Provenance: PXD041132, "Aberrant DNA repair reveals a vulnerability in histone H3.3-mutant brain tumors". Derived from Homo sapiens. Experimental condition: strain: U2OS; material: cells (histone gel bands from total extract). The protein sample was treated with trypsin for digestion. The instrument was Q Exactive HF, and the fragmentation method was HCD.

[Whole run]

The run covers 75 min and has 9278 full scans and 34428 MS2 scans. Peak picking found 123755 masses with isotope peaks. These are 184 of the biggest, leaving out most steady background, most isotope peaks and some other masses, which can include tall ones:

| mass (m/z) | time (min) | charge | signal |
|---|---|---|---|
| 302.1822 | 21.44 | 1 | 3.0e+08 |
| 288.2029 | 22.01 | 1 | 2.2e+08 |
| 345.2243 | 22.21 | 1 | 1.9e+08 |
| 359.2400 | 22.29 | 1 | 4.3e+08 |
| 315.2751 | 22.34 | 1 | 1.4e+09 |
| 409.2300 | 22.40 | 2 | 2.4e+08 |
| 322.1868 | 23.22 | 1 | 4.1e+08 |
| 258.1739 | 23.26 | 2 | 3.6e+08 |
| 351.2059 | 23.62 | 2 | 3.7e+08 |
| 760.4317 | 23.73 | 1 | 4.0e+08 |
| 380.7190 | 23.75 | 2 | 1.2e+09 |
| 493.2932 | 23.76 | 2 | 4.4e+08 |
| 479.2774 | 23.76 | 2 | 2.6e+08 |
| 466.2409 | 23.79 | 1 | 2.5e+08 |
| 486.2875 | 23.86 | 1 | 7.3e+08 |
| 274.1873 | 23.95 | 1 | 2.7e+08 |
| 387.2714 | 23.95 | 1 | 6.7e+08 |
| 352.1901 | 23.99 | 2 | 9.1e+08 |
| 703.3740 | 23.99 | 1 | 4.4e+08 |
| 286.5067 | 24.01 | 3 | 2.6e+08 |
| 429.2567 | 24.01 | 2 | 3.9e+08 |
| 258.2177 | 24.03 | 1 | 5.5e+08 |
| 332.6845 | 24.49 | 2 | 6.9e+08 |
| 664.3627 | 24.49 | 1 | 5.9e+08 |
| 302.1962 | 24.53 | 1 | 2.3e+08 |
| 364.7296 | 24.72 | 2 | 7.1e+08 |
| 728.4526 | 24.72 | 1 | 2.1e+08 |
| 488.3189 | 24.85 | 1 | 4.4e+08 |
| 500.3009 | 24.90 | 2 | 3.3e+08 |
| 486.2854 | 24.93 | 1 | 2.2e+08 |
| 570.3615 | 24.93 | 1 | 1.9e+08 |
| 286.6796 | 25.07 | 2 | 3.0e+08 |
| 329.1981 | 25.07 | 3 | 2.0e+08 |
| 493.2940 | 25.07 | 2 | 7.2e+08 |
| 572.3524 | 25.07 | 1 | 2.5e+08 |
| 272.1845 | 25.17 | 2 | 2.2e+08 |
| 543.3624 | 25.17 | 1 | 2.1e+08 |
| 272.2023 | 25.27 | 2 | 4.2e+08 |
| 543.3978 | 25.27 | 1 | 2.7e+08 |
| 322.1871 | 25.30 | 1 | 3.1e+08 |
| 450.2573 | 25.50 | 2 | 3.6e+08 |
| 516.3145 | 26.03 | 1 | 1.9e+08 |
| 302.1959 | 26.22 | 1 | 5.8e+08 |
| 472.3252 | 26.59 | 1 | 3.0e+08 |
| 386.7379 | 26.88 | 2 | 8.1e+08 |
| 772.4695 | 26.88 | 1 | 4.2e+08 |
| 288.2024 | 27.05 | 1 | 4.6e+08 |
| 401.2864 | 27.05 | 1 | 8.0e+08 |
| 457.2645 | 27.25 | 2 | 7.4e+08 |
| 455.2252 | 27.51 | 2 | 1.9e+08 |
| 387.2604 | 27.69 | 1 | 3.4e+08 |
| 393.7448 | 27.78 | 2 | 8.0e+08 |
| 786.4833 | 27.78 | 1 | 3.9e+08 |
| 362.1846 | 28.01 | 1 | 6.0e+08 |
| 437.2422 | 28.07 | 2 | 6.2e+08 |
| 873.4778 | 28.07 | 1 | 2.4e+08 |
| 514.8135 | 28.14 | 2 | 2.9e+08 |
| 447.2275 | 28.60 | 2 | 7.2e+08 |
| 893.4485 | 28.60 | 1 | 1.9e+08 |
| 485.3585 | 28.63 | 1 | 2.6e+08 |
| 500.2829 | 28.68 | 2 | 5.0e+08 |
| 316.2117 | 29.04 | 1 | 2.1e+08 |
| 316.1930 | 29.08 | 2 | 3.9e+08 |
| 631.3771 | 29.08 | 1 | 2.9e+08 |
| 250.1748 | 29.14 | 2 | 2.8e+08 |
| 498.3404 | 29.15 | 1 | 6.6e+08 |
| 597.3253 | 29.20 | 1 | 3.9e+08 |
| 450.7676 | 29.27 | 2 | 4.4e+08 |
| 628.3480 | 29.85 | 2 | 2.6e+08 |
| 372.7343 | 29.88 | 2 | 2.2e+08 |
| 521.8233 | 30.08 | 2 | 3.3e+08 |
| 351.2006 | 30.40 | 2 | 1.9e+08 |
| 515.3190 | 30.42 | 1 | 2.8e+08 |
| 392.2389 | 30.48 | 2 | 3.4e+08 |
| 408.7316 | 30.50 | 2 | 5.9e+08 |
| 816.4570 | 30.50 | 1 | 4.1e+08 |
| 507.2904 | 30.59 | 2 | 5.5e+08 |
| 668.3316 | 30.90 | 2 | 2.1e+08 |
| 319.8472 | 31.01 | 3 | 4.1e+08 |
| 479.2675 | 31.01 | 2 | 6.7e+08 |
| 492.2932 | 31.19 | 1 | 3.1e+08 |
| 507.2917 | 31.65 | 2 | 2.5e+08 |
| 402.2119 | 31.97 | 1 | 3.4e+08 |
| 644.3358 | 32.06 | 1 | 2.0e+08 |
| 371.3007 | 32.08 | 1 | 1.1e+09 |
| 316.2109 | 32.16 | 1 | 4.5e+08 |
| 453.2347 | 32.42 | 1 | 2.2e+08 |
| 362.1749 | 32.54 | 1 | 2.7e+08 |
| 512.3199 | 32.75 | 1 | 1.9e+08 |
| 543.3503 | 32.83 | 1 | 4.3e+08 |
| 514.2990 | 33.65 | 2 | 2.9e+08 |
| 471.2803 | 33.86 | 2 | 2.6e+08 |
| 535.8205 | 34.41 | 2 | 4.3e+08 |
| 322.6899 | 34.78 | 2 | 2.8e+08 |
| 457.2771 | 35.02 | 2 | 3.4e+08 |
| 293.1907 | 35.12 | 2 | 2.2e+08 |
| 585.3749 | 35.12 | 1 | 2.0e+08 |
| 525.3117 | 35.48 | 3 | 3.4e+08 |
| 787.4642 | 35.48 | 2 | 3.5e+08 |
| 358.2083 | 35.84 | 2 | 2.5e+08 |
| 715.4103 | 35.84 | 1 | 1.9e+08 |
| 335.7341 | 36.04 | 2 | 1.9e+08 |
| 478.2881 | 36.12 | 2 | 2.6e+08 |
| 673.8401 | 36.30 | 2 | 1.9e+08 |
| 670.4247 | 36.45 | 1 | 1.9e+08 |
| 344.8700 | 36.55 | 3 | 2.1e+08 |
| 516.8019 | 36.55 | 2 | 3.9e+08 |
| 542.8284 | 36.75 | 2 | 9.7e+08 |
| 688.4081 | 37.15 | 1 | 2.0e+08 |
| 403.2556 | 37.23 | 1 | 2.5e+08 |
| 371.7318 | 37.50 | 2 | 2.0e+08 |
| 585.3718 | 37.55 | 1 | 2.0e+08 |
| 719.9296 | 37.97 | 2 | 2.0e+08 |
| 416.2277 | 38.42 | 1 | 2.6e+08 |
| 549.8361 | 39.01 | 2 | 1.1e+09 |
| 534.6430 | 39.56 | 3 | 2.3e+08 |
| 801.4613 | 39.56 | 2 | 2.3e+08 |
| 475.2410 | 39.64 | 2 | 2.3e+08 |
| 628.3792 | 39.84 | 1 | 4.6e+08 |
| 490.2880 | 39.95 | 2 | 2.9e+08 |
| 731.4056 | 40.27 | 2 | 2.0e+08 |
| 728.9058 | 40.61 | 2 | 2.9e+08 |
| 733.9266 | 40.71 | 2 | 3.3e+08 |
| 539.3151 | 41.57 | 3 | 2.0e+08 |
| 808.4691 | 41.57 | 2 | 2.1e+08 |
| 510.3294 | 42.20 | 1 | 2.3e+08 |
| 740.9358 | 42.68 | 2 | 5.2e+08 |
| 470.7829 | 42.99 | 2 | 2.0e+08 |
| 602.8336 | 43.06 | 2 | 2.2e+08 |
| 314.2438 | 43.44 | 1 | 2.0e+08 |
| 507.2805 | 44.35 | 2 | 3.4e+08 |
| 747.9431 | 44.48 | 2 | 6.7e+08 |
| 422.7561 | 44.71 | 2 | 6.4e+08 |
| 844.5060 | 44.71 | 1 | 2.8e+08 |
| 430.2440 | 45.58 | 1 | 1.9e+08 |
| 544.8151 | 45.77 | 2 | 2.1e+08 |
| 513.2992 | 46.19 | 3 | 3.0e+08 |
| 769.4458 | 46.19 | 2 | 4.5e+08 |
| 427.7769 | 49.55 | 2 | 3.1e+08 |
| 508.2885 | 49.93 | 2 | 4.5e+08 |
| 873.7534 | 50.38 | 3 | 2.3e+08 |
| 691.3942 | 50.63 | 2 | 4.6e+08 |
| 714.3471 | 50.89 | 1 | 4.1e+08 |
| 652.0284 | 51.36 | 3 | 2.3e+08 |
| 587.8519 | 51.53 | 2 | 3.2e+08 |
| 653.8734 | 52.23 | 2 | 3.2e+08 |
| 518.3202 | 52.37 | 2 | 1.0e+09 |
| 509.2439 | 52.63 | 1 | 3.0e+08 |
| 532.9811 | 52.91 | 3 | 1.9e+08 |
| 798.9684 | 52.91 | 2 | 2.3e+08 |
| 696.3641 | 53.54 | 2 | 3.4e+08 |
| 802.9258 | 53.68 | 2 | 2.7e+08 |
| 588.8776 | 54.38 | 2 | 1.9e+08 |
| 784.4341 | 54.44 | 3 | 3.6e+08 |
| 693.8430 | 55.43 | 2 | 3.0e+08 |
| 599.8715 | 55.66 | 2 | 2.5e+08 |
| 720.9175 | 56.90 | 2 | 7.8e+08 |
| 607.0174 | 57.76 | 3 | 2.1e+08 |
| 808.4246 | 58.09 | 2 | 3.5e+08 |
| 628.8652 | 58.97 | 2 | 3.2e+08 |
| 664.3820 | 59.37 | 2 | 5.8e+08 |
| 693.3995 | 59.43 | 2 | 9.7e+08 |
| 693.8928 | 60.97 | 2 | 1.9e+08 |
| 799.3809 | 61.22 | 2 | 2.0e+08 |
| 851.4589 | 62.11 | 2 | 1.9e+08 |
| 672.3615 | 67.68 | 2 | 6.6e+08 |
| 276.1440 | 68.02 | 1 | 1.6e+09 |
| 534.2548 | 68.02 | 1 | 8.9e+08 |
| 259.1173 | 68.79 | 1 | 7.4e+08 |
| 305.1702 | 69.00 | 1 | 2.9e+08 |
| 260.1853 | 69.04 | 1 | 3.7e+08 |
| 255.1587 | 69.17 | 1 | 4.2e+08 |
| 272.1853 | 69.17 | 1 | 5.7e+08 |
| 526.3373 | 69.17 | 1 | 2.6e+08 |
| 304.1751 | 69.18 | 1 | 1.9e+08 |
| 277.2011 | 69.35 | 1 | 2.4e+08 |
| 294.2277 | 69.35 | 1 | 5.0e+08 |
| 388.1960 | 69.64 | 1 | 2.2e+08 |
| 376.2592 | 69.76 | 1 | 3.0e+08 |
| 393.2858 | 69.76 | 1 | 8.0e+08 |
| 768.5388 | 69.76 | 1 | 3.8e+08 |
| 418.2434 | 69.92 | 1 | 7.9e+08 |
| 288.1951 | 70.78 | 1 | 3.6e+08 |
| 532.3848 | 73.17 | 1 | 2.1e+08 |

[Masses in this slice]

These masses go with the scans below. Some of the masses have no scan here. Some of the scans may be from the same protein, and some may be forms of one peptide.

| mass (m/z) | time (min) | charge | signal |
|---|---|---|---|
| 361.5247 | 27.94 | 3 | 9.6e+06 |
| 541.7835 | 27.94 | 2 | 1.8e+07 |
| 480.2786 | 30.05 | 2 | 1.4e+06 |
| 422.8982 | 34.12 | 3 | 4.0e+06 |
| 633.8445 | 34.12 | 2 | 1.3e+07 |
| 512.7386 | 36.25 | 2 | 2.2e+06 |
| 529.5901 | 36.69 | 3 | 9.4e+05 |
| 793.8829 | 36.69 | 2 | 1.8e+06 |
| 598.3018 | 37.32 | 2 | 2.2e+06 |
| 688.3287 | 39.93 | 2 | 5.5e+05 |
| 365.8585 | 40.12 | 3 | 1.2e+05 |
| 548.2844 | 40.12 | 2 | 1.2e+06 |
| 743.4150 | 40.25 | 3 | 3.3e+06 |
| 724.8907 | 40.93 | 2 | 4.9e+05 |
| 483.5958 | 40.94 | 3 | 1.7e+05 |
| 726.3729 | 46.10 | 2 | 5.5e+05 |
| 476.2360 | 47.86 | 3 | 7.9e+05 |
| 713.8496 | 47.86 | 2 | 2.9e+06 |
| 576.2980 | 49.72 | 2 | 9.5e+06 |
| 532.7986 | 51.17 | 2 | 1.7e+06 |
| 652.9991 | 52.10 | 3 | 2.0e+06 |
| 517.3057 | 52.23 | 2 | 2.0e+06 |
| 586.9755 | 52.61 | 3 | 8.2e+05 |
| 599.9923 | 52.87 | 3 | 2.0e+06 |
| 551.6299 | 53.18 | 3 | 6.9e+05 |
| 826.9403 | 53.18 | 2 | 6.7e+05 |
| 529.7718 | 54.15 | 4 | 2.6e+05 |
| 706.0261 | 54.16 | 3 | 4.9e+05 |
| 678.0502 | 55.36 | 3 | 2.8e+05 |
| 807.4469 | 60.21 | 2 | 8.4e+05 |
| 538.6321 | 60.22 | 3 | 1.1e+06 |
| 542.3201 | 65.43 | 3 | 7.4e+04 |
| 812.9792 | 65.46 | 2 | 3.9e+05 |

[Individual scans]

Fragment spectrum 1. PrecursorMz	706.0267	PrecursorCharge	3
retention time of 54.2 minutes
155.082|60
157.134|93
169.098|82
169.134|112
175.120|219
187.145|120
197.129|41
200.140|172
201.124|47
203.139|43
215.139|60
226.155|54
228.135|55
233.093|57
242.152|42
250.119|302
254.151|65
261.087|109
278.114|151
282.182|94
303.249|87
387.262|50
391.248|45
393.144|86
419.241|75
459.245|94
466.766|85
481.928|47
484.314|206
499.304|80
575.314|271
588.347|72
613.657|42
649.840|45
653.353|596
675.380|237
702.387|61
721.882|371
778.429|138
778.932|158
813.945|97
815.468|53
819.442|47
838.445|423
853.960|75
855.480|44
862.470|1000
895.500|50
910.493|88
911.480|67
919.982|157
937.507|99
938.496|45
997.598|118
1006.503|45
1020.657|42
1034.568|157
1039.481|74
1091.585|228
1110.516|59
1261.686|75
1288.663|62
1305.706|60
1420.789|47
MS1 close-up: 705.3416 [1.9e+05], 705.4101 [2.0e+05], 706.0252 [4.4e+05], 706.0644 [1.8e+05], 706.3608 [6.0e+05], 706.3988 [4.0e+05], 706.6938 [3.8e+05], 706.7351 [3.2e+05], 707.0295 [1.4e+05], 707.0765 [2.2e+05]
Putative peptide: NYDPALHPFEVPREYIR - 99%
Peaks accounted for: {"internal PA": 169.098, "internal VP-CO": 169.134, "y1": 175.120, "internal VP": 197.129, "a2": 250.119, "b2-NH3": 261.087, "b2": 278.114, "internal PAL": 282.182, "b3": 393.144, "internal PALH": 419.241, "y7(2+)": 466.766, "y14(3+)": 575.314, "y15(3+)": 613.657, "y10(2+)": 653.353, "y11(2+)": 721.882, "y12(2+)": 778.429, "y12(2+)+i": 778.932, "y13(2+)": 813.945, "y14-NH3(2+)": 853.960, "y14(2+)": 862.470, "y15-NH3(2+)": 911.480, "y15(2+)": 919.982, "y10-NH3": 1288.663, "y10": 1305.706}

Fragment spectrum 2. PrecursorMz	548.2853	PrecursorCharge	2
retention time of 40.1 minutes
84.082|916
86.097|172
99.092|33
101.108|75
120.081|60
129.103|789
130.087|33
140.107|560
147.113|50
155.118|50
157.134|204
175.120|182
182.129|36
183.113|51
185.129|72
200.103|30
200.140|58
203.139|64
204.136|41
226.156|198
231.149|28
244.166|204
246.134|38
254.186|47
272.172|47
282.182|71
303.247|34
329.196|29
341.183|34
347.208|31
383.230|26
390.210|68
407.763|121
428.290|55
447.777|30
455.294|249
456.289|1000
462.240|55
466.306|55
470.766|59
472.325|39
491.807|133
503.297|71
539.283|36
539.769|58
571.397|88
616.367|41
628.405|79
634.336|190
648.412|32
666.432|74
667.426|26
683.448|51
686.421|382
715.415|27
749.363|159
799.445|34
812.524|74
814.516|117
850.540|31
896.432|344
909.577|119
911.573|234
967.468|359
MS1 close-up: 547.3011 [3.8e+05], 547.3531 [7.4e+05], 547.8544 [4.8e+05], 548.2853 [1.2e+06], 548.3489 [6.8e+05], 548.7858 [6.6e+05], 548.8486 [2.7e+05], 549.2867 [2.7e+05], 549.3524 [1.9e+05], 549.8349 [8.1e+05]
Putative peptide: KAFDMISQR - 99%
Peaks accounted for: {"imm K-NH3": 84.082, "imm L/I": 86.097, "a1": 101.108, "imm F": 120.081, "y1": 175.120, "b2-H2O": 182.129, "b2-NH3": 183.113, "b2": 200.140, "b3-H2O": 329.196, "b3": 347.208, "y3": 390.210, "b4": 462.240, "y4": 503.297, "p-H2O(2+)": 539.283, "p-NH3(2+)": 539.769, "y5": 634.336, "y6": 749.363, "y7": 896.432, "y8": 967.468}

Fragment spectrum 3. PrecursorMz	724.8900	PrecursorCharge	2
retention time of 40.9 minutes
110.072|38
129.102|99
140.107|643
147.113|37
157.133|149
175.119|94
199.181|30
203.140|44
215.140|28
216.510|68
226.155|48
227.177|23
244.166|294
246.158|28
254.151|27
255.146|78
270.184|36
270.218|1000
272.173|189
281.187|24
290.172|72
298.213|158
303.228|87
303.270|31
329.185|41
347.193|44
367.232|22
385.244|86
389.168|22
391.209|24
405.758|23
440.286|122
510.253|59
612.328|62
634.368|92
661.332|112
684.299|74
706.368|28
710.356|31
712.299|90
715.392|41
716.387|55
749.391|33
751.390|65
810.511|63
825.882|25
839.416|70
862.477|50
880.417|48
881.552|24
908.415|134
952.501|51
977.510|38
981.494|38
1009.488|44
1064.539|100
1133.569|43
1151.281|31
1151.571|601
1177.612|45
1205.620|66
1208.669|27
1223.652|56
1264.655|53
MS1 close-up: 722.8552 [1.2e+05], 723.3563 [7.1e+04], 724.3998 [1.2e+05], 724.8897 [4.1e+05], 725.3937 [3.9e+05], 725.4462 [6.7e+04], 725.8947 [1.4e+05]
Putative peptide: K[Propionyl]ISSDLDGHPVPK - 90%
Peaks accounted for: {"imm H": 110.072, "y1-H2O": 129.102, "y1": 147.113, "a1": 157.133, "y2-H2O": 226.155, "y2": 244.166, "a2": 270.218, "b2-NH3": 281.187, "b2": 298.213, "b3-H2O": 367.232, "b3": 385.244, "internal GHPV": 391.209, "y4": 440.286, "y6": 634.368, "y7": 749.391, "y8": 862.477, "y9": 977.510, "b9": 1009.488, "y10": 1064.539, "y11-H2O": 1133.569, "y11": 1151.571, "b11": 1205.620, "y12": 1264.655}

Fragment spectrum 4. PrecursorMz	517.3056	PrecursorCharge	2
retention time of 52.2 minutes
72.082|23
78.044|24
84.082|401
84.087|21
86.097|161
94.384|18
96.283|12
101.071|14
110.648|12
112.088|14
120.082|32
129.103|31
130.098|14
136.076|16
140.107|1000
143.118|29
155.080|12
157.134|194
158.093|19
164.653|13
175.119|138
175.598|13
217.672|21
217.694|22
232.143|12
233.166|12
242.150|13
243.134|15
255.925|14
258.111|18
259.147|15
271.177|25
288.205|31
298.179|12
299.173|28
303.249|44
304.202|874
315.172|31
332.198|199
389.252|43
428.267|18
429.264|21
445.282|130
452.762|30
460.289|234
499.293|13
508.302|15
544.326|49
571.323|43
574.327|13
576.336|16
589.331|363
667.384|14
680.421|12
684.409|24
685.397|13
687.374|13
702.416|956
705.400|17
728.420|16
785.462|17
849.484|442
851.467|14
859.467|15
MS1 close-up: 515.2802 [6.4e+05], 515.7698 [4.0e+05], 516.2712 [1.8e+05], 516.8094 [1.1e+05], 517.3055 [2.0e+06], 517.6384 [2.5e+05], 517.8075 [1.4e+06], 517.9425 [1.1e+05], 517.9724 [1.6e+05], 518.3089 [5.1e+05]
Putative peptide: K[Propionyl]FLEATLR - 90%
Peaks accounted for: {"imm L/I": 86.097, "imm R-NH3": 112.088, "imm F": 120.082, "a1": 157.134, "y1-NH3": 158.093, "y1": 175.119, "internal LE": 243.134, "y2-NH3": 271.177, "y2": 288.205, "a2": 304.202, "b2-NH3": 315.172, "b2": 332.198, "y3": 389.252, "b3": 445.282, "y4": 460.289, "p-H2O(2+)": 508.302, "y5-H2O": 571.323, "b4": 574.327, "y5": 589.331, "y6-H2O": 684.409, "y6": 702.416, "y7": 849.484}

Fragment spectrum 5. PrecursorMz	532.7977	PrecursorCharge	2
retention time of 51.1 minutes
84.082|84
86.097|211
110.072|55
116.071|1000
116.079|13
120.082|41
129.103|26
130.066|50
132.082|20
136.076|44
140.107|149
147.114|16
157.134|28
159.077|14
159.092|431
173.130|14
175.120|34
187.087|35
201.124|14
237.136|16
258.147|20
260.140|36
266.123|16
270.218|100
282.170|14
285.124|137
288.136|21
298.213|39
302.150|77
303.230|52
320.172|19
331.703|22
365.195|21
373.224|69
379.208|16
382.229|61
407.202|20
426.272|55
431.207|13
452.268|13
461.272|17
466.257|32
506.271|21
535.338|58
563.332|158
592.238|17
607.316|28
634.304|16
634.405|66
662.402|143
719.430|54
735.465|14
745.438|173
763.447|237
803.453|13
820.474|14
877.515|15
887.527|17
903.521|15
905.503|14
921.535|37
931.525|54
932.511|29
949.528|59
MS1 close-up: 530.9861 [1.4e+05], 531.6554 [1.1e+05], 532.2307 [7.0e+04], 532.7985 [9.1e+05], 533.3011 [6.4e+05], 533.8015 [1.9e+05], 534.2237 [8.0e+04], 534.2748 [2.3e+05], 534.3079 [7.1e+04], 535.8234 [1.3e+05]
Putative peptide: K[Propionyl]IQHVTWP - 65% / [Propionyl]-KIQHVTWP - 20% / none of these - 15%
The doubt is over which residue is modified.
Fragments explained for the leading candidate: {"imm L/I": 86.097, "imm H": 110.072, "y1": 116.071, "a1": 157.134, "imm W": 159.092, "internal VT-CO": 173.130, "internal VT": 201.124, "internal HV": 237.136, "internal TW-CO": 260.140, "internal QH": 266.123, "a2": 270.218, "b4(2+)": 282.170, "internal TW": 288.136, "b2": 298.213, "y2": 302.150, "b5(2+)": 331.703, "internal QHV": 365.195, "b6-H2O(2+)": 373.224, "internal IQH": 379.208, "b6(2+)": 382.229, "b3": 426.272, "a4": 535.338, "b4": 563.332, "a5": 634.405, "b5": 662.402, "b6-H2O": 745.438, "b6": 763.447, "a7": 921.535, "b7-H2O": 931.525, "b7-NH3": 932.511, "b7": 949.528}

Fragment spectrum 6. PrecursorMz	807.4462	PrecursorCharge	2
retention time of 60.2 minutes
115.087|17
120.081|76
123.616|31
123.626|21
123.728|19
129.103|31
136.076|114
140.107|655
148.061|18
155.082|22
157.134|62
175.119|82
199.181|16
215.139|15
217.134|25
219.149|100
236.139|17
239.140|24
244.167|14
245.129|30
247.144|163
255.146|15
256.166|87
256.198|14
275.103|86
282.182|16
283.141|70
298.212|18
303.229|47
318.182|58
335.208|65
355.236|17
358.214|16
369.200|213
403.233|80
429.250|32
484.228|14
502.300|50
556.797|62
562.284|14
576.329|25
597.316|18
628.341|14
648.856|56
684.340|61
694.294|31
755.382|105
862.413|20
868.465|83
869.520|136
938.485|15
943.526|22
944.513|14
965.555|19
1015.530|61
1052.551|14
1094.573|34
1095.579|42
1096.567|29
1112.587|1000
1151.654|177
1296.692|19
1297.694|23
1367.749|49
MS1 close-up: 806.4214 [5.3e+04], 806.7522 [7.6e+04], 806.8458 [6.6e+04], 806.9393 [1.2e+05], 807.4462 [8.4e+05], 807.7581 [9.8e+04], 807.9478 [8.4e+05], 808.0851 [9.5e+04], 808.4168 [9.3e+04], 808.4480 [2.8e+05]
Putative peptide: VFAK[Propionyl]PFLASLDGHR - 90%
Peaks accounted for: {"imm F": 120.081, "y1": 175.119, "internal PF-CO": 217.134, "a2": 219.149, "internal PF": 245.129, "b2": 247.144, "internal AK[Propionyl]": 256.166, "internal K[Propionyl]P": 282.182, "b3": 318.182, "internal PFL": 358.214, "y3": 369.200, "internal FAK[Propionyl]": 403.233, "internal K[Propionyl]PF": 429.250, "y4": 484.228, "b4": 502.300, "y10(2+)": 556.797, "y5": 597.316, "y11(2+)": 648.856, "y6": 684.340, "y7": 755.382, "y8": 868.465, "y9": 1015.530, "y10-H2O": 1094.573, "y10-H2O+i": 1095.579, "y10": 1112.587, "y12": 1367.749}

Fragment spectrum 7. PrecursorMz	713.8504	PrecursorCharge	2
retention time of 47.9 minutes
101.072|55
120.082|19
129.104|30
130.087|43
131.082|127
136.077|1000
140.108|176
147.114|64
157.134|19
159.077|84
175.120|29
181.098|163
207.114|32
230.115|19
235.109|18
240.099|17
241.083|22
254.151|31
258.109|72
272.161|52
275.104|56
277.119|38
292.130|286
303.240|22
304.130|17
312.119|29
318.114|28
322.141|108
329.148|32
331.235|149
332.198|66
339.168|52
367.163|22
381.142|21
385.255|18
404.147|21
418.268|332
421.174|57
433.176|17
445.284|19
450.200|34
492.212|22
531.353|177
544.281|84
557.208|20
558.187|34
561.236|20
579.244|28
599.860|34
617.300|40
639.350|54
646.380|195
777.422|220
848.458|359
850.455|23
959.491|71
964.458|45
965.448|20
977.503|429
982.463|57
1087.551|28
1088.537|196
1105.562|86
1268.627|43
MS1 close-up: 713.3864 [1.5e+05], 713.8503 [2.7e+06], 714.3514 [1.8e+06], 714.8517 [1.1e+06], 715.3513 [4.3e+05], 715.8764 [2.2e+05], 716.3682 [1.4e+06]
Putative peptide: SAYQEAMDISK[Propionyl]K - 90%
Peaks accounted for: {"imm Q": 101.072, "y1-H2O": 129.104, "y1-NH3": 130.087, "a2": 131.082, "imm Y": 136.077, "y1": 147.114, "b2": 159.077, "internal AY-CO": 207.114, "internal QE-CO": 230.115, "internal AY": 235.109, "internal QE-H2O": 240.099, "internal SK[Propionyl]-H2O": 254.151, "internal QE": 258.109, "internal SK[Propionyl]": 272.161, "internal YQ": 292.130, "b3-H2O": 304.130, "internal AMD": 318.114, "b3": 322.141, "internal QEA": 329.148, "y2": 331.235, "y3": 418.268, "internal YQE": 421.174, "b4-NH3": 433.176, "b4": 450.200, "internal AYQE": 492.212, "y4": 531.353, "y9-H2O(2+)": 544.281, "b5-H2O": 561.236, "b5": 579.244, "y5": 646.380, "y6": 777.422, "y7": 848.458, "y8-H2O": 959.491, "y8": 977.503, "y9-H2O": 1087.551, "y9-NH3": 1088.537, "y9": 1105.562, "y10": 1268.627}

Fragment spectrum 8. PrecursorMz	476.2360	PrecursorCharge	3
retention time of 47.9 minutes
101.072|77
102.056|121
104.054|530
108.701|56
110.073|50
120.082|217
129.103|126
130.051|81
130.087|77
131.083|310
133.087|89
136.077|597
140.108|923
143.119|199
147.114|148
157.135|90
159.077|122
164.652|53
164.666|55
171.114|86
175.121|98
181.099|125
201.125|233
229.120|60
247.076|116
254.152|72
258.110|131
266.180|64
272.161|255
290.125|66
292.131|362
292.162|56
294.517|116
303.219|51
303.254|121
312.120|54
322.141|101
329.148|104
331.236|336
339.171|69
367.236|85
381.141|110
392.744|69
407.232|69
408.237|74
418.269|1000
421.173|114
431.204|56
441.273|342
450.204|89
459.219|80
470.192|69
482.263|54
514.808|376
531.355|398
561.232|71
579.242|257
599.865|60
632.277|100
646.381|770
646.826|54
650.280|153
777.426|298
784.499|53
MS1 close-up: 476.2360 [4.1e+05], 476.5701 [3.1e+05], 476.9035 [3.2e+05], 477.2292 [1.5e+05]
Same neutral mass as scan 7, in a different charge state and at about the same time. Shared peaks include that scan's b4, b5, y1, y2, y3, y4, y5 and y6.
Putative peptide: SAYQEAMDISK[Propionyl]K - 90%
Peaks accounted for: {"imm Q": 101.072, "imm E": 102.056, "imm M": 104.054, "y1-H2O": 129.103, "y1-NH3": 130.087, "a2": 131.083, "imm Y": 136.077, "y1": 147.114, "b2": 159.077, "y3-NH3(2+)": 201.125, "internal DI": 229.120, "internal MD": 247.076, "internal SK[Propionyl]-H2O": 254.152, "internal QE": 258.110, "y4(2+)": 266.180, "internal SK[Propionyl]": 272.161, "internal YQ": 292.131, "b3": 322.141, "internal QEA": 329.148, "y2": 331.236, "y3": 418.269, "internal YQE": 421.173, "b4": 450.204, "y4": 531.355, "b5-H2O": 561.232, "b5": 579.242, "b6-H2O": 632.277, "y5": 646.381, "b6": 650.280, "y6": 777.426}

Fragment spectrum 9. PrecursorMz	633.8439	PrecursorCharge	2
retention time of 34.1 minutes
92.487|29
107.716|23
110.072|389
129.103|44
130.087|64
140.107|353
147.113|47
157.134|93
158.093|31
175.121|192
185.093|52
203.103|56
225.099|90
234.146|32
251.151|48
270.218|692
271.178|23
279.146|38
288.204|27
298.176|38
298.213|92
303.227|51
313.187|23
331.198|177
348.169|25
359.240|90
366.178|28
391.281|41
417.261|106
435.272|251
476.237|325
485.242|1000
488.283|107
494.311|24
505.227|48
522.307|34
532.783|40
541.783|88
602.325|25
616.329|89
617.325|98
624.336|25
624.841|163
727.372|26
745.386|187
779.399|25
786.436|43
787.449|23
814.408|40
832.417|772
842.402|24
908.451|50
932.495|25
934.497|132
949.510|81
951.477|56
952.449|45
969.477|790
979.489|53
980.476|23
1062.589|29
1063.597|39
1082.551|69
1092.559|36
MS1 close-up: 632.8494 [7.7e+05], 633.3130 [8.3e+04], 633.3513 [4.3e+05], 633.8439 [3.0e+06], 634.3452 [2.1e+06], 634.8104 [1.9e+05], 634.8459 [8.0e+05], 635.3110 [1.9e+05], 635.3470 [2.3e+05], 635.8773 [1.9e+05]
Putative peptide: K[Propionyl]IHSQEEALR - 85% / none of these - 15%
Peaks accounted for: {"imm H": 110.072, "a1": 157.134, "y1-NH3": 158.093, "y1": 175.121, "internal HS": 225.099, "internal IH": 251.151, "a2": 270.218, "y2-NH3": 271.178, "y2": 288.204, "b2": 298.213, "y3": 359.240, "b3-H2O": 417.261, "b3": 435.272, "y8-H2O(2+)": 476.237, "y8(2+)": 485.242, "y4": 488.283, "a4": 494.311, "b4": 522.307, "y9-H2O(2+)": 532.783, "y9(2+)": 541.783, "y5": 617.325, "p-H2O(2+)": 624.841, "y6-H2O": 727.372, "y6": 745.386, "b6": 779.399, "y7-H2O": 814.408, "y7": 832.417, "b7": 908.451, "y8-H2O": 951.477, "y8-NH3": 952.449, "y8": 969.477, "b8": 979.489, "y9": 1082.551, "b9": 1092.559}

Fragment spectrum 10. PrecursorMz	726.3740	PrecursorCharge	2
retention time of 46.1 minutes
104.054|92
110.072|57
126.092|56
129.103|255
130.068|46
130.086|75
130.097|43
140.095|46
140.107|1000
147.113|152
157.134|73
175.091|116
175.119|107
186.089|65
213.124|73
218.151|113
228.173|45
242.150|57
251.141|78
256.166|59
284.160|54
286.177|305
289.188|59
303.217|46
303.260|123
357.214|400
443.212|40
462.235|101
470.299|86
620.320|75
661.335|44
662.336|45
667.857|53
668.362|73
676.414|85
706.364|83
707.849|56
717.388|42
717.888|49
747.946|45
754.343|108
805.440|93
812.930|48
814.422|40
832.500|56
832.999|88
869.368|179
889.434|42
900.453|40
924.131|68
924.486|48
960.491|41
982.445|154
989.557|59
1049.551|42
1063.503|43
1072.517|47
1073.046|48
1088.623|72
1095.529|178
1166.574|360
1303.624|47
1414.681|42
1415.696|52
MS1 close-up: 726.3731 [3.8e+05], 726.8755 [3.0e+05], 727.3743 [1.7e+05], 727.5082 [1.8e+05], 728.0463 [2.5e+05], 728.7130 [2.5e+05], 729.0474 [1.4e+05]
Putative peptide: TK[Propionyl]ALIDYENSNK - 90%
Peaks accounted for: {"y1-H2O": 129.103, "y1-NH3": 130.086, "y1": 147.113, "b2": 286.177, "b3": 357.214, "y4": 462.235, "b4": 470.299, "y6": 754.343, "y7": 869.368, "y8": 982.445, "y9": 1095.529, "y10": 1166.574}

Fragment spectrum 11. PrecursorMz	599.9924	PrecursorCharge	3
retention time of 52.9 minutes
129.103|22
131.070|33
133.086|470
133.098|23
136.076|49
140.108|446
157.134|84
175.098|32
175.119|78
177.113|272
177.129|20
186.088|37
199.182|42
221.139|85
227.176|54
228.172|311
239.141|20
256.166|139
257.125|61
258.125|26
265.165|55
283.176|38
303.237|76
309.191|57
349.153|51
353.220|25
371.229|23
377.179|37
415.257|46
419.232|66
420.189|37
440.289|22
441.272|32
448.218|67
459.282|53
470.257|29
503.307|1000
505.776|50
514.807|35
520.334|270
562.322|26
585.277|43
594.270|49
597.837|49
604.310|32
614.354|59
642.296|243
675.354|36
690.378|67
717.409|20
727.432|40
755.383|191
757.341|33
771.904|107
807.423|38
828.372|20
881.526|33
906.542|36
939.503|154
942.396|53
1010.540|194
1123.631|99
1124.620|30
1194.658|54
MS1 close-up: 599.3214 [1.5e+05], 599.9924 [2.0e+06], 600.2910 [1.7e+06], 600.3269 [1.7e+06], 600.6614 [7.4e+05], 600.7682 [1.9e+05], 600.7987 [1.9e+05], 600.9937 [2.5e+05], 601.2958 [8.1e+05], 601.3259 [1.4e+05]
Putative peptide: K[Propionyl]AYGQALAK[Propionyl]LGHASDR - 90%
Peaks accounted for: {"imm Y": 136.076, "a1": 157.134, "y1": 175.119, "a2": 228.172, "b2-NH3": 239.141, "b2": 256.166, "internal GQA": 257.125, "internal YGQ": 349.153, "y3": 377.179, "b3": 419.232, "internal AYGQ": 420.189, "internal ALAK[Propionyl]": 440.289, "y4": 448.218, "y8(2+)": 470.257, "y9(2+)": 505.776, "y10(2+)": 562.322, "y5": 585.277, "y11(2+)": 597.837, "b5": 604.310, "y6": 642.296, "b6": 675.354, "y13(2+)": 690.378, "y7": 755.383, "y14(2+)": 771.904, "y15(2+)": 807.423, "y8": 939.503, "y9": 1010.540, "y10": 1123.631, "y11": 1194.658}

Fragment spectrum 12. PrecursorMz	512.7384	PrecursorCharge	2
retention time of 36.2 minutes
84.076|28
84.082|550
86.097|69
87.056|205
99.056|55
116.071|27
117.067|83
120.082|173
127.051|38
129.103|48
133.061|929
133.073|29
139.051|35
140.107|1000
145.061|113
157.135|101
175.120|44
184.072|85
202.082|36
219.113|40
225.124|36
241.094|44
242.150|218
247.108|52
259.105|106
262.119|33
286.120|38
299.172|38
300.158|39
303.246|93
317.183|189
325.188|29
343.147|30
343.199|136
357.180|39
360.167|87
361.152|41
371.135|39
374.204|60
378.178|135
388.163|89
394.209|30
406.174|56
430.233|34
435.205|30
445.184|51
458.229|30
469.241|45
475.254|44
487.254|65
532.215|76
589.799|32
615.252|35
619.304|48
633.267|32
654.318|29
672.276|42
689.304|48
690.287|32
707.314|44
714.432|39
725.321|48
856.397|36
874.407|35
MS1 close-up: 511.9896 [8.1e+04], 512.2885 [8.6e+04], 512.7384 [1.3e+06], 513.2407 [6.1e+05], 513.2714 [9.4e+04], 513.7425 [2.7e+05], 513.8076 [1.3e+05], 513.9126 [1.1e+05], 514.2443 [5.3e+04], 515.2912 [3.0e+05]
Putative peptide: GSGGFGSTGK[Propionyl]N - 90%
Peaks accounted for: {"imm N": 87.056, "a2": 117.067, "imm F": 120.082, "b2-H2O": 127.051, "y1": 133.061, "b2": 145.061, "b3-H2O": 184.072, "b3": 202.082, "b4-H2O": 241.094, "b4": 259.105, "internal GGF": 262.119, "y2-H2O": 299.172, "y2-NH3": 300.158, "y2": 317.183, "internal TGK[Propionyl]-H2O": 325.188, "internal TGK[Propionyl]": 343.199, "y3-NH3": 357.180, "y3": 374.204, "a5": 378.178, "b5-H2O": 388.163, "b5": 406.174, "internal STGK[Propionyl]": 430.233, "b6-H2O": 445.184, "y4-NH3": 458.229, "y4": 475.254, "b7-H2O": 532.215, "y6": 619.304, "b8-H2O": 633.267, "b9-H2O": 690.287, "b10-H2O": 874.407}

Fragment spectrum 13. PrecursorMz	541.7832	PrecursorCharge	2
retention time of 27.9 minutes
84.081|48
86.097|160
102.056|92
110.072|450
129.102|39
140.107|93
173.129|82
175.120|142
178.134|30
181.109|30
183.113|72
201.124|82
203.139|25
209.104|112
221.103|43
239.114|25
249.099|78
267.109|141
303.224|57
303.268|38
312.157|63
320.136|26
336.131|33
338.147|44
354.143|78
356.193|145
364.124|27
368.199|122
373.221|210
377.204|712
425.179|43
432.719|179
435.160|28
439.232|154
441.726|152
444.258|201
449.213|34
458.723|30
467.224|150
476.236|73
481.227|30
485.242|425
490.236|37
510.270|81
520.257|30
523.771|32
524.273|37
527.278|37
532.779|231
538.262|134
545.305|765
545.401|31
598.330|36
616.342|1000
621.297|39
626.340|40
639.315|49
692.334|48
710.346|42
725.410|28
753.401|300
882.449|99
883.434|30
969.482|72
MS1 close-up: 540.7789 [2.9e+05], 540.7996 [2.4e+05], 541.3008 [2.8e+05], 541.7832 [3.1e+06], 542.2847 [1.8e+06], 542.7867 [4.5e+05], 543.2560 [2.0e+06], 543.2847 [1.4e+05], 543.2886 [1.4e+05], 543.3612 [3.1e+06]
Putative peptide: LSEHATAPTR - 99%
Peaks accounted for: {"imm L/I": 86.097, "imm E": 102.056, "imm H": 110.072, "a2": 173.129, "y1": 175.120, "internal HA-CO": 181.109, "b2-H2O": 183.113, "b2": 201.124, "internal HA": 209.104, "internal EH-CO": 239.114, "internal EH-H2O": 249.099, "internal EH": 267.109, "b3-H2O": 312.157, "internal EHA-H2O": 320.136, "internal SEH-H2O": 336.131, "internal EHA": 338.147, "internal SEH": 354.143, "y3-NH3": 356.193, "y7-H2O(2+)": 368.199, "y3": 373.221, "y7(2+)": 377.204, "internal SEHA": 425.179, "y8-H2O(2+)": 432.719, "a4": 439.232, "y8(2+)": 441.726, "y4": 444.258, "b4-H2O": 449.213, "b4": 467.224, "y9-H2O(2+)": 476.236, "y9(2+)": 485.242, "a5": 510.270, "b5-H2O": 520.257, "p-H2O(2+)": 532.779, "b5": 538.262, "y5": 545.305, "y6-H2O": 598.330, "y6": 616.342, "b6-H2O": 621.297, "b6": 639.315, "b7-H2O": 692.334, "b7": 710.346, "y7": 753.401, "y8": 882.449, "y9": 969.482}

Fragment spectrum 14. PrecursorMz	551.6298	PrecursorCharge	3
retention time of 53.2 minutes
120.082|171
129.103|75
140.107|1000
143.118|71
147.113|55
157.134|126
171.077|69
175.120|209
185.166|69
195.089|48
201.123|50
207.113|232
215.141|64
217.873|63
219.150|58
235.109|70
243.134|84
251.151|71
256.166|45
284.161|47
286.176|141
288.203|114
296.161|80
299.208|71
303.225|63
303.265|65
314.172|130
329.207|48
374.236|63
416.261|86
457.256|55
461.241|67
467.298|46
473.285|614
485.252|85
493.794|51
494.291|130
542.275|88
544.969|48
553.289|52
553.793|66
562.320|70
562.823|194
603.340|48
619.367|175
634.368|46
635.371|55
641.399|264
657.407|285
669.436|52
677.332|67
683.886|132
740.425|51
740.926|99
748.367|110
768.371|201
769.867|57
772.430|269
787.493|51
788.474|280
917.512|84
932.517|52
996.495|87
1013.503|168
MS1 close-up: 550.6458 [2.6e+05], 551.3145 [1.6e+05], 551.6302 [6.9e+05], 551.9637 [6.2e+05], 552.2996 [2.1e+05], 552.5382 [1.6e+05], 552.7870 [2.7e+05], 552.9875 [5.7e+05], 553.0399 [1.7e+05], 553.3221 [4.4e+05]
Putative peptide: SFLHGPELDK[Propionyl]GQLR - 90%
Peaks accounted for: {"imm F": 120.082, "y1": 175.120, "a2": 207.113, "b2": 235.109, "y2": 288.203, "y5(2+)": 329.207, "y3": 416.261, "a4": 457.256, "y4": 473.285, "b4": 485.252, "b5": 542.275, "y5": 657.407, "b7": 768.371, "y6": 772.430}

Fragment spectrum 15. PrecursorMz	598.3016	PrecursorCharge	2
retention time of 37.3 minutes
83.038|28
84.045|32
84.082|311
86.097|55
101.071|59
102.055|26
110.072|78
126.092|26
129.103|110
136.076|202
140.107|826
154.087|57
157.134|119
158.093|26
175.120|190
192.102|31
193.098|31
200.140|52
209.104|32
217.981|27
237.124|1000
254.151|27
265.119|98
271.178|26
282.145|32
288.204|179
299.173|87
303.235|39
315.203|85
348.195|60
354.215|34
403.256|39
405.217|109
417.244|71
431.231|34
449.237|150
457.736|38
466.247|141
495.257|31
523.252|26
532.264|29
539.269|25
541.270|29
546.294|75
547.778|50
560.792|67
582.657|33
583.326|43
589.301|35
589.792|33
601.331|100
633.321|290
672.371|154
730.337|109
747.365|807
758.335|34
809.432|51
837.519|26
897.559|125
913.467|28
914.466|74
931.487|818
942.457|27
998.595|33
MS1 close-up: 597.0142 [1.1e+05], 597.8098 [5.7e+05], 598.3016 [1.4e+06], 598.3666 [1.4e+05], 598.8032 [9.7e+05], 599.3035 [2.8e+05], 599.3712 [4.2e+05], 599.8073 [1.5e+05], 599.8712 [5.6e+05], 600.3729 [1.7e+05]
Putative peptide: TYK[Propionyl]NSEELR - 90%
Peaks accounted for: {"imm E-H2O": 84.045, "imm L/I": 86.097, "imm E": 102.055, "imm Y": 136.076, "y1-NH3": 158.093, "y1": 175.120, "a2": 237.124, "b2": 265.119, "y2-NH3": 271.178, "b4(2+)": 282.145, "y2": 288.204, "internal K[Propionyl]N": 299.173, "internal YK[Propionyl]": 348.195, "y3": 417.244, "b3-H2O": 431.231, "b3": 449.237, "y7-NH3(2+)": 457.736, "y7(2+)": 466.247, "y8-NH3(2+)": 539.269, "y4": 546.294, "y8(2+)": 547.778, "p-H2O(2+)": 589.301, "p-NH3(2+)": 589.792, "y5": 633.321, "y6-NH3": 730.337, "y6": 747.365, "y7-H2O": 913.467, "y7-NH3": 914.466, "y7": 931.487}

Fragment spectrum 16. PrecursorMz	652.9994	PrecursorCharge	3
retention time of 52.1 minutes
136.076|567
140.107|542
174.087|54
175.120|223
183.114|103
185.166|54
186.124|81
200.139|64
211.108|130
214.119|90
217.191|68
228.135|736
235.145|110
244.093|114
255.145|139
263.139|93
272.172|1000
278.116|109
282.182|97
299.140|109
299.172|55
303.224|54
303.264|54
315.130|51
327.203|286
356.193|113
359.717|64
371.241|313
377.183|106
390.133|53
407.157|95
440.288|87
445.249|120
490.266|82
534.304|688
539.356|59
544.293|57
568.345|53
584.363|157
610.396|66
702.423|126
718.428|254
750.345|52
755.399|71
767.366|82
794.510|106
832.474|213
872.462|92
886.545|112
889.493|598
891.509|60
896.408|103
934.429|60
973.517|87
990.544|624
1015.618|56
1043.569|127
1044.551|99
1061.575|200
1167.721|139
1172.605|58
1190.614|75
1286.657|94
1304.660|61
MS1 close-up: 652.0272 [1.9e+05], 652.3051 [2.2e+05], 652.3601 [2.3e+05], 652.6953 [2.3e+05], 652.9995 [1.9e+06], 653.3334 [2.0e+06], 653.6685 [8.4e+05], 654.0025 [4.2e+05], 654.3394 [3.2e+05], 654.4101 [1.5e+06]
Putative peptide: INVYYNEATGNK[Propionyl]YVPR - 90%
Peaks accounted for: {"imm Y": 136.076, "y1": 175.120, "y3(2+)": 186.124, "a2": 200.139, "b2-NH3": 211.108, "internal NV": 214.119, "b2": 228.135, "internal VY-CO": 235.145, "internal NE": 244.093, "y2-NH3": 255.145, "internal VY": 263.139, "y2": 272.172, "internal YN": 278.116, "internal NK[Propionyl]": 299.172, "internal NEA": 315.130, "b3": 327.203, "internal GNK[Propionyl]": 356.193, "y5(2+)": 359.717, "y3": 371.241, "internal NVY": 377.183, "internal YNE": 407.157, "y7(2+)": 445.249, "b4": 490.266, "y4": 534.304, "y5": 718.428, "b6-NH3": 750.345, "y6": 832.474, "y7-NH3": 872.462, "y7": 889.493, "b7": 896.408, "y8-NH3": 973.517, "y8": 990.544, "y9-H2O": 1043.569, "y9-NH3": 1044.551, "y9": 1061.575, "y10-H2O": 1172.605, "y10": 1190.614, "y11-H2O": 1286.657, "y11": 1304.660}

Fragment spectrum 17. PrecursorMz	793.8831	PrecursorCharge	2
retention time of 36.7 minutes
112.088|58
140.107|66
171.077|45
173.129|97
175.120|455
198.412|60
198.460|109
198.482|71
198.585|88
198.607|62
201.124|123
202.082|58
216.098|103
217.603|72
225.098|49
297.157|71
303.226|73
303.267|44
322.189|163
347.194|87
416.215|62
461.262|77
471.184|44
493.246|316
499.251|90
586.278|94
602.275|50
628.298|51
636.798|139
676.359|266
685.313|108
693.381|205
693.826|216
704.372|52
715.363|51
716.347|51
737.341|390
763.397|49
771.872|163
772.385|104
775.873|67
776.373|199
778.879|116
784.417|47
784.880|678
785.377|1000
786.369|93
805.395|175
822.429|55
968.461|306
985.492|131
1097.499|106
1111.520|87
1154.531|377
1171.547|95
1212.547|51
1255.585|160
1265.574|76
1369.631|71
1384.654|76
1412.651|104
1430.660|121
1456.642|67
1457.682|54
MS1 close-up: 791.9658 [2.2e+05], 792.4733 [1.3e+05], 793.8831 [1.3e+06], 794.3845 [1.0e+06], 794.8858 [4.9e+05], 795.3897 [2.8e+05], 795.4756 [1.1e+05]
Putative peptide: LSNTGEYESQRFR - 99%
Peaks accounted for: {"imm R-NH3": 112.088, "a2": 173.129, "y1": 175.120, "b2": 201.124, "internal SN": 202.082, "internal NT": 216.098, "b3-H2O": 297.157, "y2": 322.189, "b4": 416.215, "y3-NH3": 461.262, "y7(2+)": 493.246, "y9(2+)": 586.278, "b6": 602.275, "y10-NH3(2+)": 628.298, "y10(2+)": 636.798, "y5-NH3": 676.359, "y11-NH3(2+)": 685.313, "y5": 693.381, "y11(2+)": 693.826, "y12(2+)": 737.341, "p-H2O(2+)": 784.880, "p-NH3(2+)": 785.377, "y6-NH3": 805.395, "y6": 822.429, "y7-NH3": 968.461, "y7": 985.492, "y8-NH3": 1097.499, "y9-NH3": 1154.531, "y9": 1171.547, "y10-NH3": 1255.585, "b11": 1265.574, "y11-NH3": 1369.631, "a12": 1384.654, "b12": 1412.651, "y12-NH3": 1456.642}

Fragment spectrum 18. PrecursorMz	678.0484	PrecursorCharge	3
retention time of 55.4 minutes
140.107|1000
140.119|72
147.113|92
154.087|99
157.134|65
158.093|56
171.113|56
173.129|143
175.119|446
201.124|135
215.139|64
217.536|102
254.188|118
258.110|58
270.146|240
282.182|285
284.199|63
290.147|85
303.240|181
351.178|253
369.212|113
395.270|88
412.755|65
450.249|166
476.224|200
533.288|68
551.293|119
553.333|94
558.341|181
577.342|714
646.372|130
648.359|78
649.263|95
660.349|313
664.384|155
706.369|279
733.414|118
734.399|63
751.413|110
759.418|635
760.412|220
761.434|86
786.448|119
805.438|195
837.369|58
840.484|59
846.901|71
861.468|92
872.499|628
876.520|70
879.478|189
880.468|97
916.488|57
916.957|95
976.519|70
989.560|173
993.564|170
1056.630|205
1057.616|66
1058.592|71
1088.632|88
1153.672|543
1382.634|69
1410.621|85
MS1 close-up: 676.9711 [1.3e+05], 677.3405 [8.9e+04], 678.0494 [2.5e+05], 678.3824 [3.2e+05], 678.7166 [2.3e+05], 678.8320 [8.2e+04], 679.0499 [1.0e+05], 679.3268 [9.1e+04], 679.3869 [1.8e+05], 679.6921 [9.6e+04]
Putative peptide: VNHVTLSQPK[Propionyl]IVK[Propionyl]WDR - 90%
Peaks accounted for: {"y1-NH3": 158.093, "internal VT-CO": 173.129, "y1": 175.119, "internal VT": 201.124, "internal TL": 215.139, "internal PK[Propionyl]-CO": 254.188, "internal PK[Propionyl]": 282.182, "internal VK[Propionyl]": 284.199, "y2": 290.147, "b3": 351.178, "internal PK[Propionyl]I": 395.270, "b4": 450.249, "y3": 476.224, "b5-H2O": 533.288, "b5": 551.293, "y8(2+)": 577.342, "b6-H2O": 646.372, "y4": 660.349, "b6": 664.384, "b7-H2O": 733.414, "b7": 751.413, "y5": 759.418, "b8-H2O": 861.468, "y6": 872.499, "b8": 879.478, "b9": 976.519, "y7": 1056.630, "y8": 1153.672}

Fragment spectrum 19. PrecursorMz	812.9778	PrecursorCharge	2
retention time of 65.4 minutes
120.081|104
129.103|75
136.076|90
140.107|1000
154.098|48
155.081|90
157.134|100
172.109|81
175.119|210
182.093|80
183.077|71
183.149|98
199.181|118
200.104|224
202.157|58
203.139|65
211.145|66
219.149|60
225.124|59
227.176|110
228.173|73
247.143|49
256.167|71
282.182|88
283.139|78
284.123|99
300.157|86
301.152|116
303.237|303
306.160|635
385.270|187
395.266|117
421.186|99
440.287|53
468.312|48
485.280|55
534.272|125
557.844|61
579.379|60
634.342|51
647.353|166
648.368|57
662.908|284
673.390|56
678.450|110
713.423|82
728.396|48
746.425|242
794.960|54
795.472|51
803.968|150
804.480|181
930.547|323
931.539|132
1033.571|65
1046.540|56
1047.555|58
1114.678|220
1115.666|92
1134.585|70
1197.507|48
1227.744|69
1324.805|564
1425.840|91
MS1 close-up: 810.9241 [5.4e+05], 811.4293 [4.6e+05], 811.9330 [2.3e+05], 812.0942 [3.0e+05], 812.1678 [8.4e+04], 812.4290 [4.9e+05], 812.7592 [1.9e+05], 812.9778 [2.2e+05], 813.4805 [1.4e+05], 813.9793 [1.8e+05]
Putative peptide: QATPLK[Propionyl]K[Propionyl]VILDMR - 90%
Peaks accounted for: {"a2": 172.109, "y1": 175.119, "b2-H2O": 182.093, "b2-NH3": 183.077, "internal PL-CO": 183.149, "internal IL-CO": 199.181, "b2": 200.104, "internal PL": 211.145, "internal IL": 227.176, "b3-H2O": 283.139, "b3-NH3": 284.123, "b3": 301.152, "y2": 306.160, "internal PLK[Propionyl]": 395.266, "y3": 421.186, "y4": 534.272, "y8(2+)": 557.844, "y5": 647.353, "y10(2+)": 662.908, "y11(2+)": 713.423, "y6": 746.425, "p-H2O(2+)": 803.968, "y7": 930.547, "y8": 1114.678, "y9": 1227.744, "y10": 1324.805, "y11": 1425.840}

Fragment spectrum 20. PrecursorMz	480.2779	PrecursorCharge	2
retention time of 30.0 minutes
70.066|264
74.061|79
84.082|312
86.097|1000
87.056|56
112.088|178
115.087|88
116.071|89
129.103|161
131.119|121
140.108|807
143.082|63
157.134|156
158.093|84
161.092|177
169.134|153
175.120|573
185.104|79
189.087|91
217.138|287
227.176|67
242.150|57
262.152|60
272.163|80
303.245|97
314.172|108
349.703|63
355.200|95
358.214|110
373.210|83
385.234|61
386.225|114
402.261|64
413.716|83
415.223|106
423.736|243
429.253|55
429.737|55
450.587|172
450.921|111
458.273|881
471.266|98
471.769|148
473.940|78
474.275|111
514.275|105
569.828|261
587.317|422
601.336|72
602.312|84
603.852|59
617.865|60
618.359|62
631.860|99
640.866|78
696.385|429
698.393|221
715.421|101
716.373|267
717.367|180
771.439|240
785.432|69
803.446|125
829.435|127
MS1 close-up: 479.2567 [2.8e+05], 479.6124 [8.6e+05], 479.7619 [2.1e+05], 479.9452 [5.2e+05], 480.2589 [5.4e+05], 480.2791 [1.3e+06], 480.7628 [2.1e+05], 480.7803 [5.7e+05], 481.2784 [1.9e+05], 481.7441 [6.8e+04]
Putative peptide: IMK[Propionyl]EARR - 90%
Peaks accounted for: {"imm L/I": 86.097, "imm R-NH3": 112.088, "y1-NH3": 158.093, "y1": 175.120, "a2": 217.138, "y5-NH3(2+)": 349.703, "y5(2+)": 358.214, "y3-NH3": 385.234, "y3": 402.261, "y6-NH3(2+)": 415.223, "y6(2+)": 423.736, "b3": 429.253, "p-H2O(2+)": 471.266, "p-NH3(2+)": 471.769, "y4-NH3": 514.275, "y5-NH3": 698.393, "y5": 715.421, "b6": 785.432, "y6-NH3": 829.435}

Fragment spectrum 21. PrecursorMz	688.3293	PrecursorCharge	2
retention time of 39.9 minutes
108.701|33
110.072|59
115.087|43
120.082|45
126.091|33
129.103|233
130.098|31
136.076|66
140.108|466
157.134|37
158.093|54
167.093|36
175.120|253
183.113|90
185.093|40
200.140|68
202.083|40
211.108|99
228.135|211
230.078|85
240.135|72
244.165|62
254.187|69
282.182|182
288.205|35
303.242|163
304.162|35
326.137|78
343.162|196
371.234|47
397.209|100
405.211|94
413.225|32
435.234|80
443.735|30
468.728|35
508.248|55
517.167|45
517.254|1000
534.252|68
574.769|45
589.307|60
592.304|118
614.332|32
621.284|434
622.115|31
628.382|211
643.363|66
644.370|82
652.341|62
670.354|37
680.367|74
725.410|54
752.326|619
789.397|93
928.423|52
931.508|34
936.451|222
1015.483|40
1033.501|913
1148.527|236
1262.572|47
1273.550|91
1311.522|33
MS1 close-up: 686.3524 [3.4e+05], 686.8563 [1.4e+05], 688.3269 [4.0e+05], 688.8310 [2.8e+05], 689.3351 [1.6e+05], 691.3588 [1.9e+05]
Putative peptide: LNDPK[Propionyl]MSETER - 90%
Peaks accounted for: {"y1-NH3": 158.093, "y1": 175.120, "a2": 200.140, "internal ND-CO": 202.083, "b2-NH3": 211.108, "b2": 228.135, "internal ND": 230.078, "internal PK[Propionyl]-CO": 254.187, "internal PK[Propionyl]": 282.182, "y2": 304.162, "b3-NH3": 326.137, "b3": 343.162, "internal DPK[Propionyl]": 397.209, "y3": 405.211, "internal PK[Propionyl]M": 413.225, "y7(2+)": 468.728, "y8-H2O(2+)": 508.248, "y8(2+)": 517.254, "y4": 534.252, "y9(2+)": 574.769, "y5": 621.284, "y6": 752.326, "y7": 936.451, "y8-H2O": 1015.483, "y8": 1033.501, "y9": 1148.527, "y10": 1262.572}

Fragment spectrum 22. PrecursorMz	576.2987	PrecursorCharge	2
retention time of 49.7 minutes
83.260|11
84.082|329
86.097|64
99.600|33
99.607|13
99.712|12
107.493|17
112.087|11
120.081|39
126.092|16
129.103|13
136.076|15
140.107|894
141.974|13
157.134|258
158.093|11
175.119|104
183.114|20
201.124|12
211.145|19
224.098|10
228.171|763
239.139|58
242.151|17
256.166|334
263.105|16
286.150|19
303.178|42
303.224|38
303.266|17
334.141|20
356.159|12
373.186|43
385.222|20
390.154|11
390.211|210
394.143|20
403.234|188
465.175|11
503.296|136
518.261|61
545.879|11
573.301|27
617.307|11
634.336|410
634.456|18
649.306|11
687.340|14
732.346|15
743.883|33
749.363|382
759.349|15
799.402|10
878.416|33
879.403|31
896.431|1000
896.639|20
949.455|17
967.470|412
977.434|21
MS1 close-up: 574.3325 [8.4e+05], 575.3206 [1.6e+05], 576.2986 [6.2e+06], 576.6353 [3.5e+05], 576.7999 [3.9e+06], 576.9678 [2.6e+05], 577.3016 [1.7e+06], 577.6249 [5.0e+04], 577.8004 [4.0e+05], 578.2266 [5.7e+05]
Relative to scan 2, this peptide measures about 56.03 Da heavier. Recurring here: scan 2's y1, y3, y4, y5, y6, y7 and y8. Moved by the same mass: scan 2's b2 to 256.166, b3 to 403.234, b4 to 518.261.
Putative peptide: K[Propionyl]AFDMISQR - 80% / [Propionyl]-KAFDMISQR - 5%
The doubt is over which residue is modified.
Fragments explained for the leading candidate: {"imm L/I": 86.097, "imm R-NH3": 112.087, "imm F": 120.081, "a1": 157.134, "y1-NH3": 158.093, "y1": 175.119, "internal IS-H2O": 183.114, "internal IS": 201.124, "a2": 228.171, "b2-NH3": 239.139, "b2": 256.166, "internal FD": 263.105, "y2-NH3": 286.150, "y2": 303.178, "internal AFD": 334.141, "y3-NH3": 373.186, "b3-H2O": 385.222, "y3": 390.211, "internal FDM": 394.143, "b3": 403.234, "y4": 503.296, "b4": 518.261, "y5-NH3": 617.307, "y5": 634.336, "b5": 649.306, "y6": 749.363, "y7-H2O": 878.416, "y7-NH3": 879.403, "y7": 896.431, "y8-H2O": 949.455, "y8": 967.470}

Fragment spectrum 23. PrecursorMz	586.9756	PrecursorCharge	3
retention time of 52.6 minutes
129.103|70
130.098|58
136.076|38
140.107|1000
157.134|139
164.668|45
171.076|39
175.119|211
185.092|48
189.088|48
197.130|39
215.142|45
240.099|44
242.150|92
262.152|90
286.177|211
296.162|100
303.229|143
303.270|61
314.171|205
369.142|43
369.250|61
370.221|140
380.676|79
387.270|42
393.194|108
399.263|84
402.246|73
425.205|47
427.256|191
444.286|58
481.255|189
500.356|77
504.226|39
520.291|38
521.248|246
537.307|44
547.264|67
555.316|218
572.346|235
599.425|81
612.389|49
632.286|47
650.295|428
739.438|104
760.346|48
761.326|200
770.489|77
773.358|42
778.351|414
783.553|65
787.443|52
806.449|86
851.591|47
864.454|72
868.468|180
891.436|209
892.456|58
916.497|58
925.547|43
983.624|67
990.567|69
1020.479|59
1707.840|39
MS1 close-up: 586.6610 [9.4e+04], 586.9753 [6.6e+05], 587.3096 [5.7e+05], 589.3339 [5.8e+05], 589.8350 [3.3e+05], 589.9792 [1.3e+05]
Putative peptide: K[Propionyl]ELQK[Propionyl]ELQEQMSR - 50% / [Propionyl]-KELQK[Propionyl]ELQEQMSR - 35% / none of these - 15%
The doubt is over which residue is modified.
Fragments explained for the leading candidate: {"a1": 157.134, "y1": 175.119, "internal LQ": 242.150, "y2": 262.152, "a2": 286.177, "b2-H2O": 296.162, "b2": 314.171, "b5(2+)": 370.221, "y6-H2O(2+)": 380.676, "y3": 393.194, "a3": 399.263, "b3": 427.256, "y4-NH3": 504.226, "y4": 521.248, "b4-H2O": 537.307, "b4": 555.316, "y5-H2O": 632.286, "y5": 650.295, "b5": 739.438, "y6-H2O": 760.346, "y6-NH3": 761.326, "y6": 778.351, "b6": 868.468, "y7": 891.436, "y8": 1020.479}

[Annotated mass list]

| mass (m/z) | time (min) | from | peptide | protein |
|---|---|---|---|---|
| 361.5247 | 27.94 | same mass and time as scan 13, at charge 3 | LSEHATAPTR | DUT |
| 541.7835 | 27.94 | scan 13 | LSEHATAPTR | DUT |
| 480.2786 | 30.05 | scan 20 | IMK[Propionyl]EARR | DCAF13 |
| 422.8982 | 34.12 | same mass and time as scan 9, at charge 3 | K[Propionyl]IHSQEEALR | PDXK |
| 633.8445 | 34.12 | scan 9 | K[Propionyl]IHSQEEALR | PDXK |
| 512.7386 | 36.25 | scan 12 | GSGGFGSTGK[Propionyl]N | DUT |
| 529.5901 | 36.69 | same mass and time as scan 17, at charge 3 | LSNTGEYESQRFR | PNKD |
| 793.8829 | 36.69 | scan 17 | LSNTGEYESQRFR | PNKD |
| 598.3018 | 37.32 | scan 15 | TYK[Propionyl]NSEELR | PSMF1 |
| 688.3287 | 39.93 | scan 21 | LNDPK[Propionyl]MSETER | KCMF1 |
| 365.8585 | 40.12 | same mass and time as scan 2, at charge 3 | KAFDMISQR | GIPC1 |
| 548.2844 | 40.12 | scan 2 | KAFDMISQR | GIPC1 |
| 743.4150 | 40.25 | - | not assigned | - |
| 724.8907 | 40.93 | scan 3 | K[Propionyl]ISSDLDGHPVPK | TKT |
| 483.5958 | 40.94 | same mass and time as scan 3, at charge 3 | K[Propionyl]ISSDLDGHPVPK | TKT |
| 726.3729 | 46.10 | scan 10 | TK[Propionyl]ALIDYENSNK | SNX5 |
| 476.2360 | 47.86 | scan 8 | SAYQEAMDISK[Propionyl]K | SFN |
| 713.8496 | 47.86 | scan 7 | SAYQEAMDISK[Propionyl]K | SFN |
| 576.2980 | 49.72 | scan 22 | K[Propionyl]AFDMISQR (site uncertain) | GIPC1 |
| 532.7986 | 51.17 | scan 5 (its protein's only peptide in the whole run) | K[Propionyl]IQHVTWP (site uncertain) | C2orf49 (rests on one peptide) |
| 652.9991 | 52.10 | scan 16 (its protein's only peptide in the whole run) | INVYYNEATGNK[Propionyl]YVPR | TUBB2B (rests on one peptide) |
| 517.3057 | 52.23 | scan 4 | K[Propionyl]FLEATLR | QPCTL |
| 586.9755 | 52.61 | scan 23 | K[Propionyl]ELQK[Propionyl]ELQEQMSR (site uncertain) | BZW1 |
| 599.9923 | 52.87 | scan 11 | K[Propionyl]AYGQALAK[Propionyl]LGHASDR | TKT |
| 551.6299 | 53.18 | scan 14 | SFLHGPELDK[Propionyl]GQLR | CD70 |
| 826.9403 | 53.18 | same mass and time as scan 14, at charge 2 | SFLHGPELDK[Propionyl]GQLR | CD70 |
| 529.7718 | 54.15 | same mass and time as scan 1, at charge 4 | NYDPALHPFEVPREYIR | DCAF13 |
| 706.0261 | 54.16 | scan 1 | NYDPALHPFEVPREYIR | DCAF13 |
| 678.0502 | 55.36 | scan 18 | VNHVTLSQPK[Propionyl]IVK[Propionyl]WDR | B2M |
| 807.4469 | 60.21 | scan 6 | VFAK[Propionyl]PFLASLDGHR | DCAF13 |
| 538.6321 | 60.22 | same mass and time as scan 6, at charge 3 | VFAK[Propionyl]PFLASLDGHR | DCAF13 |
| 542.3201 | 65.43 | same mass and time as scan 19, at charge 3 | QATPLK[Propionyl]K[Propionyl]VILDMR | DCAF13 |
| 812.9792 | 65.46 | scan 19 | QATPLK[Propionyl]K[Propionyl]VILDMR | DCAF13 |

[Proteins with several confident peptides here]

- Scans 1, 6, 19 and 20: 4 peptides of DDB1- and CUL4-associated factor 13 (DCAF13, Q9NV06). These scans cover residues 27-43, 53-66, 228-240 and 409-415 of its 445 residues.
- Scans 3 and 11: 2 peptides of Transketolase (TKT, P29401). These scans cover residues 102-114 and 319-334 of its 623 residues.
- Scans 12 and 13: 2 peptides of Deoxyuridine 5'-triphosphate nucleotidohydrolase, mitochondrial (DUT, P33316). These scans cover residues 119-128 and 242-252 of its 252 residues.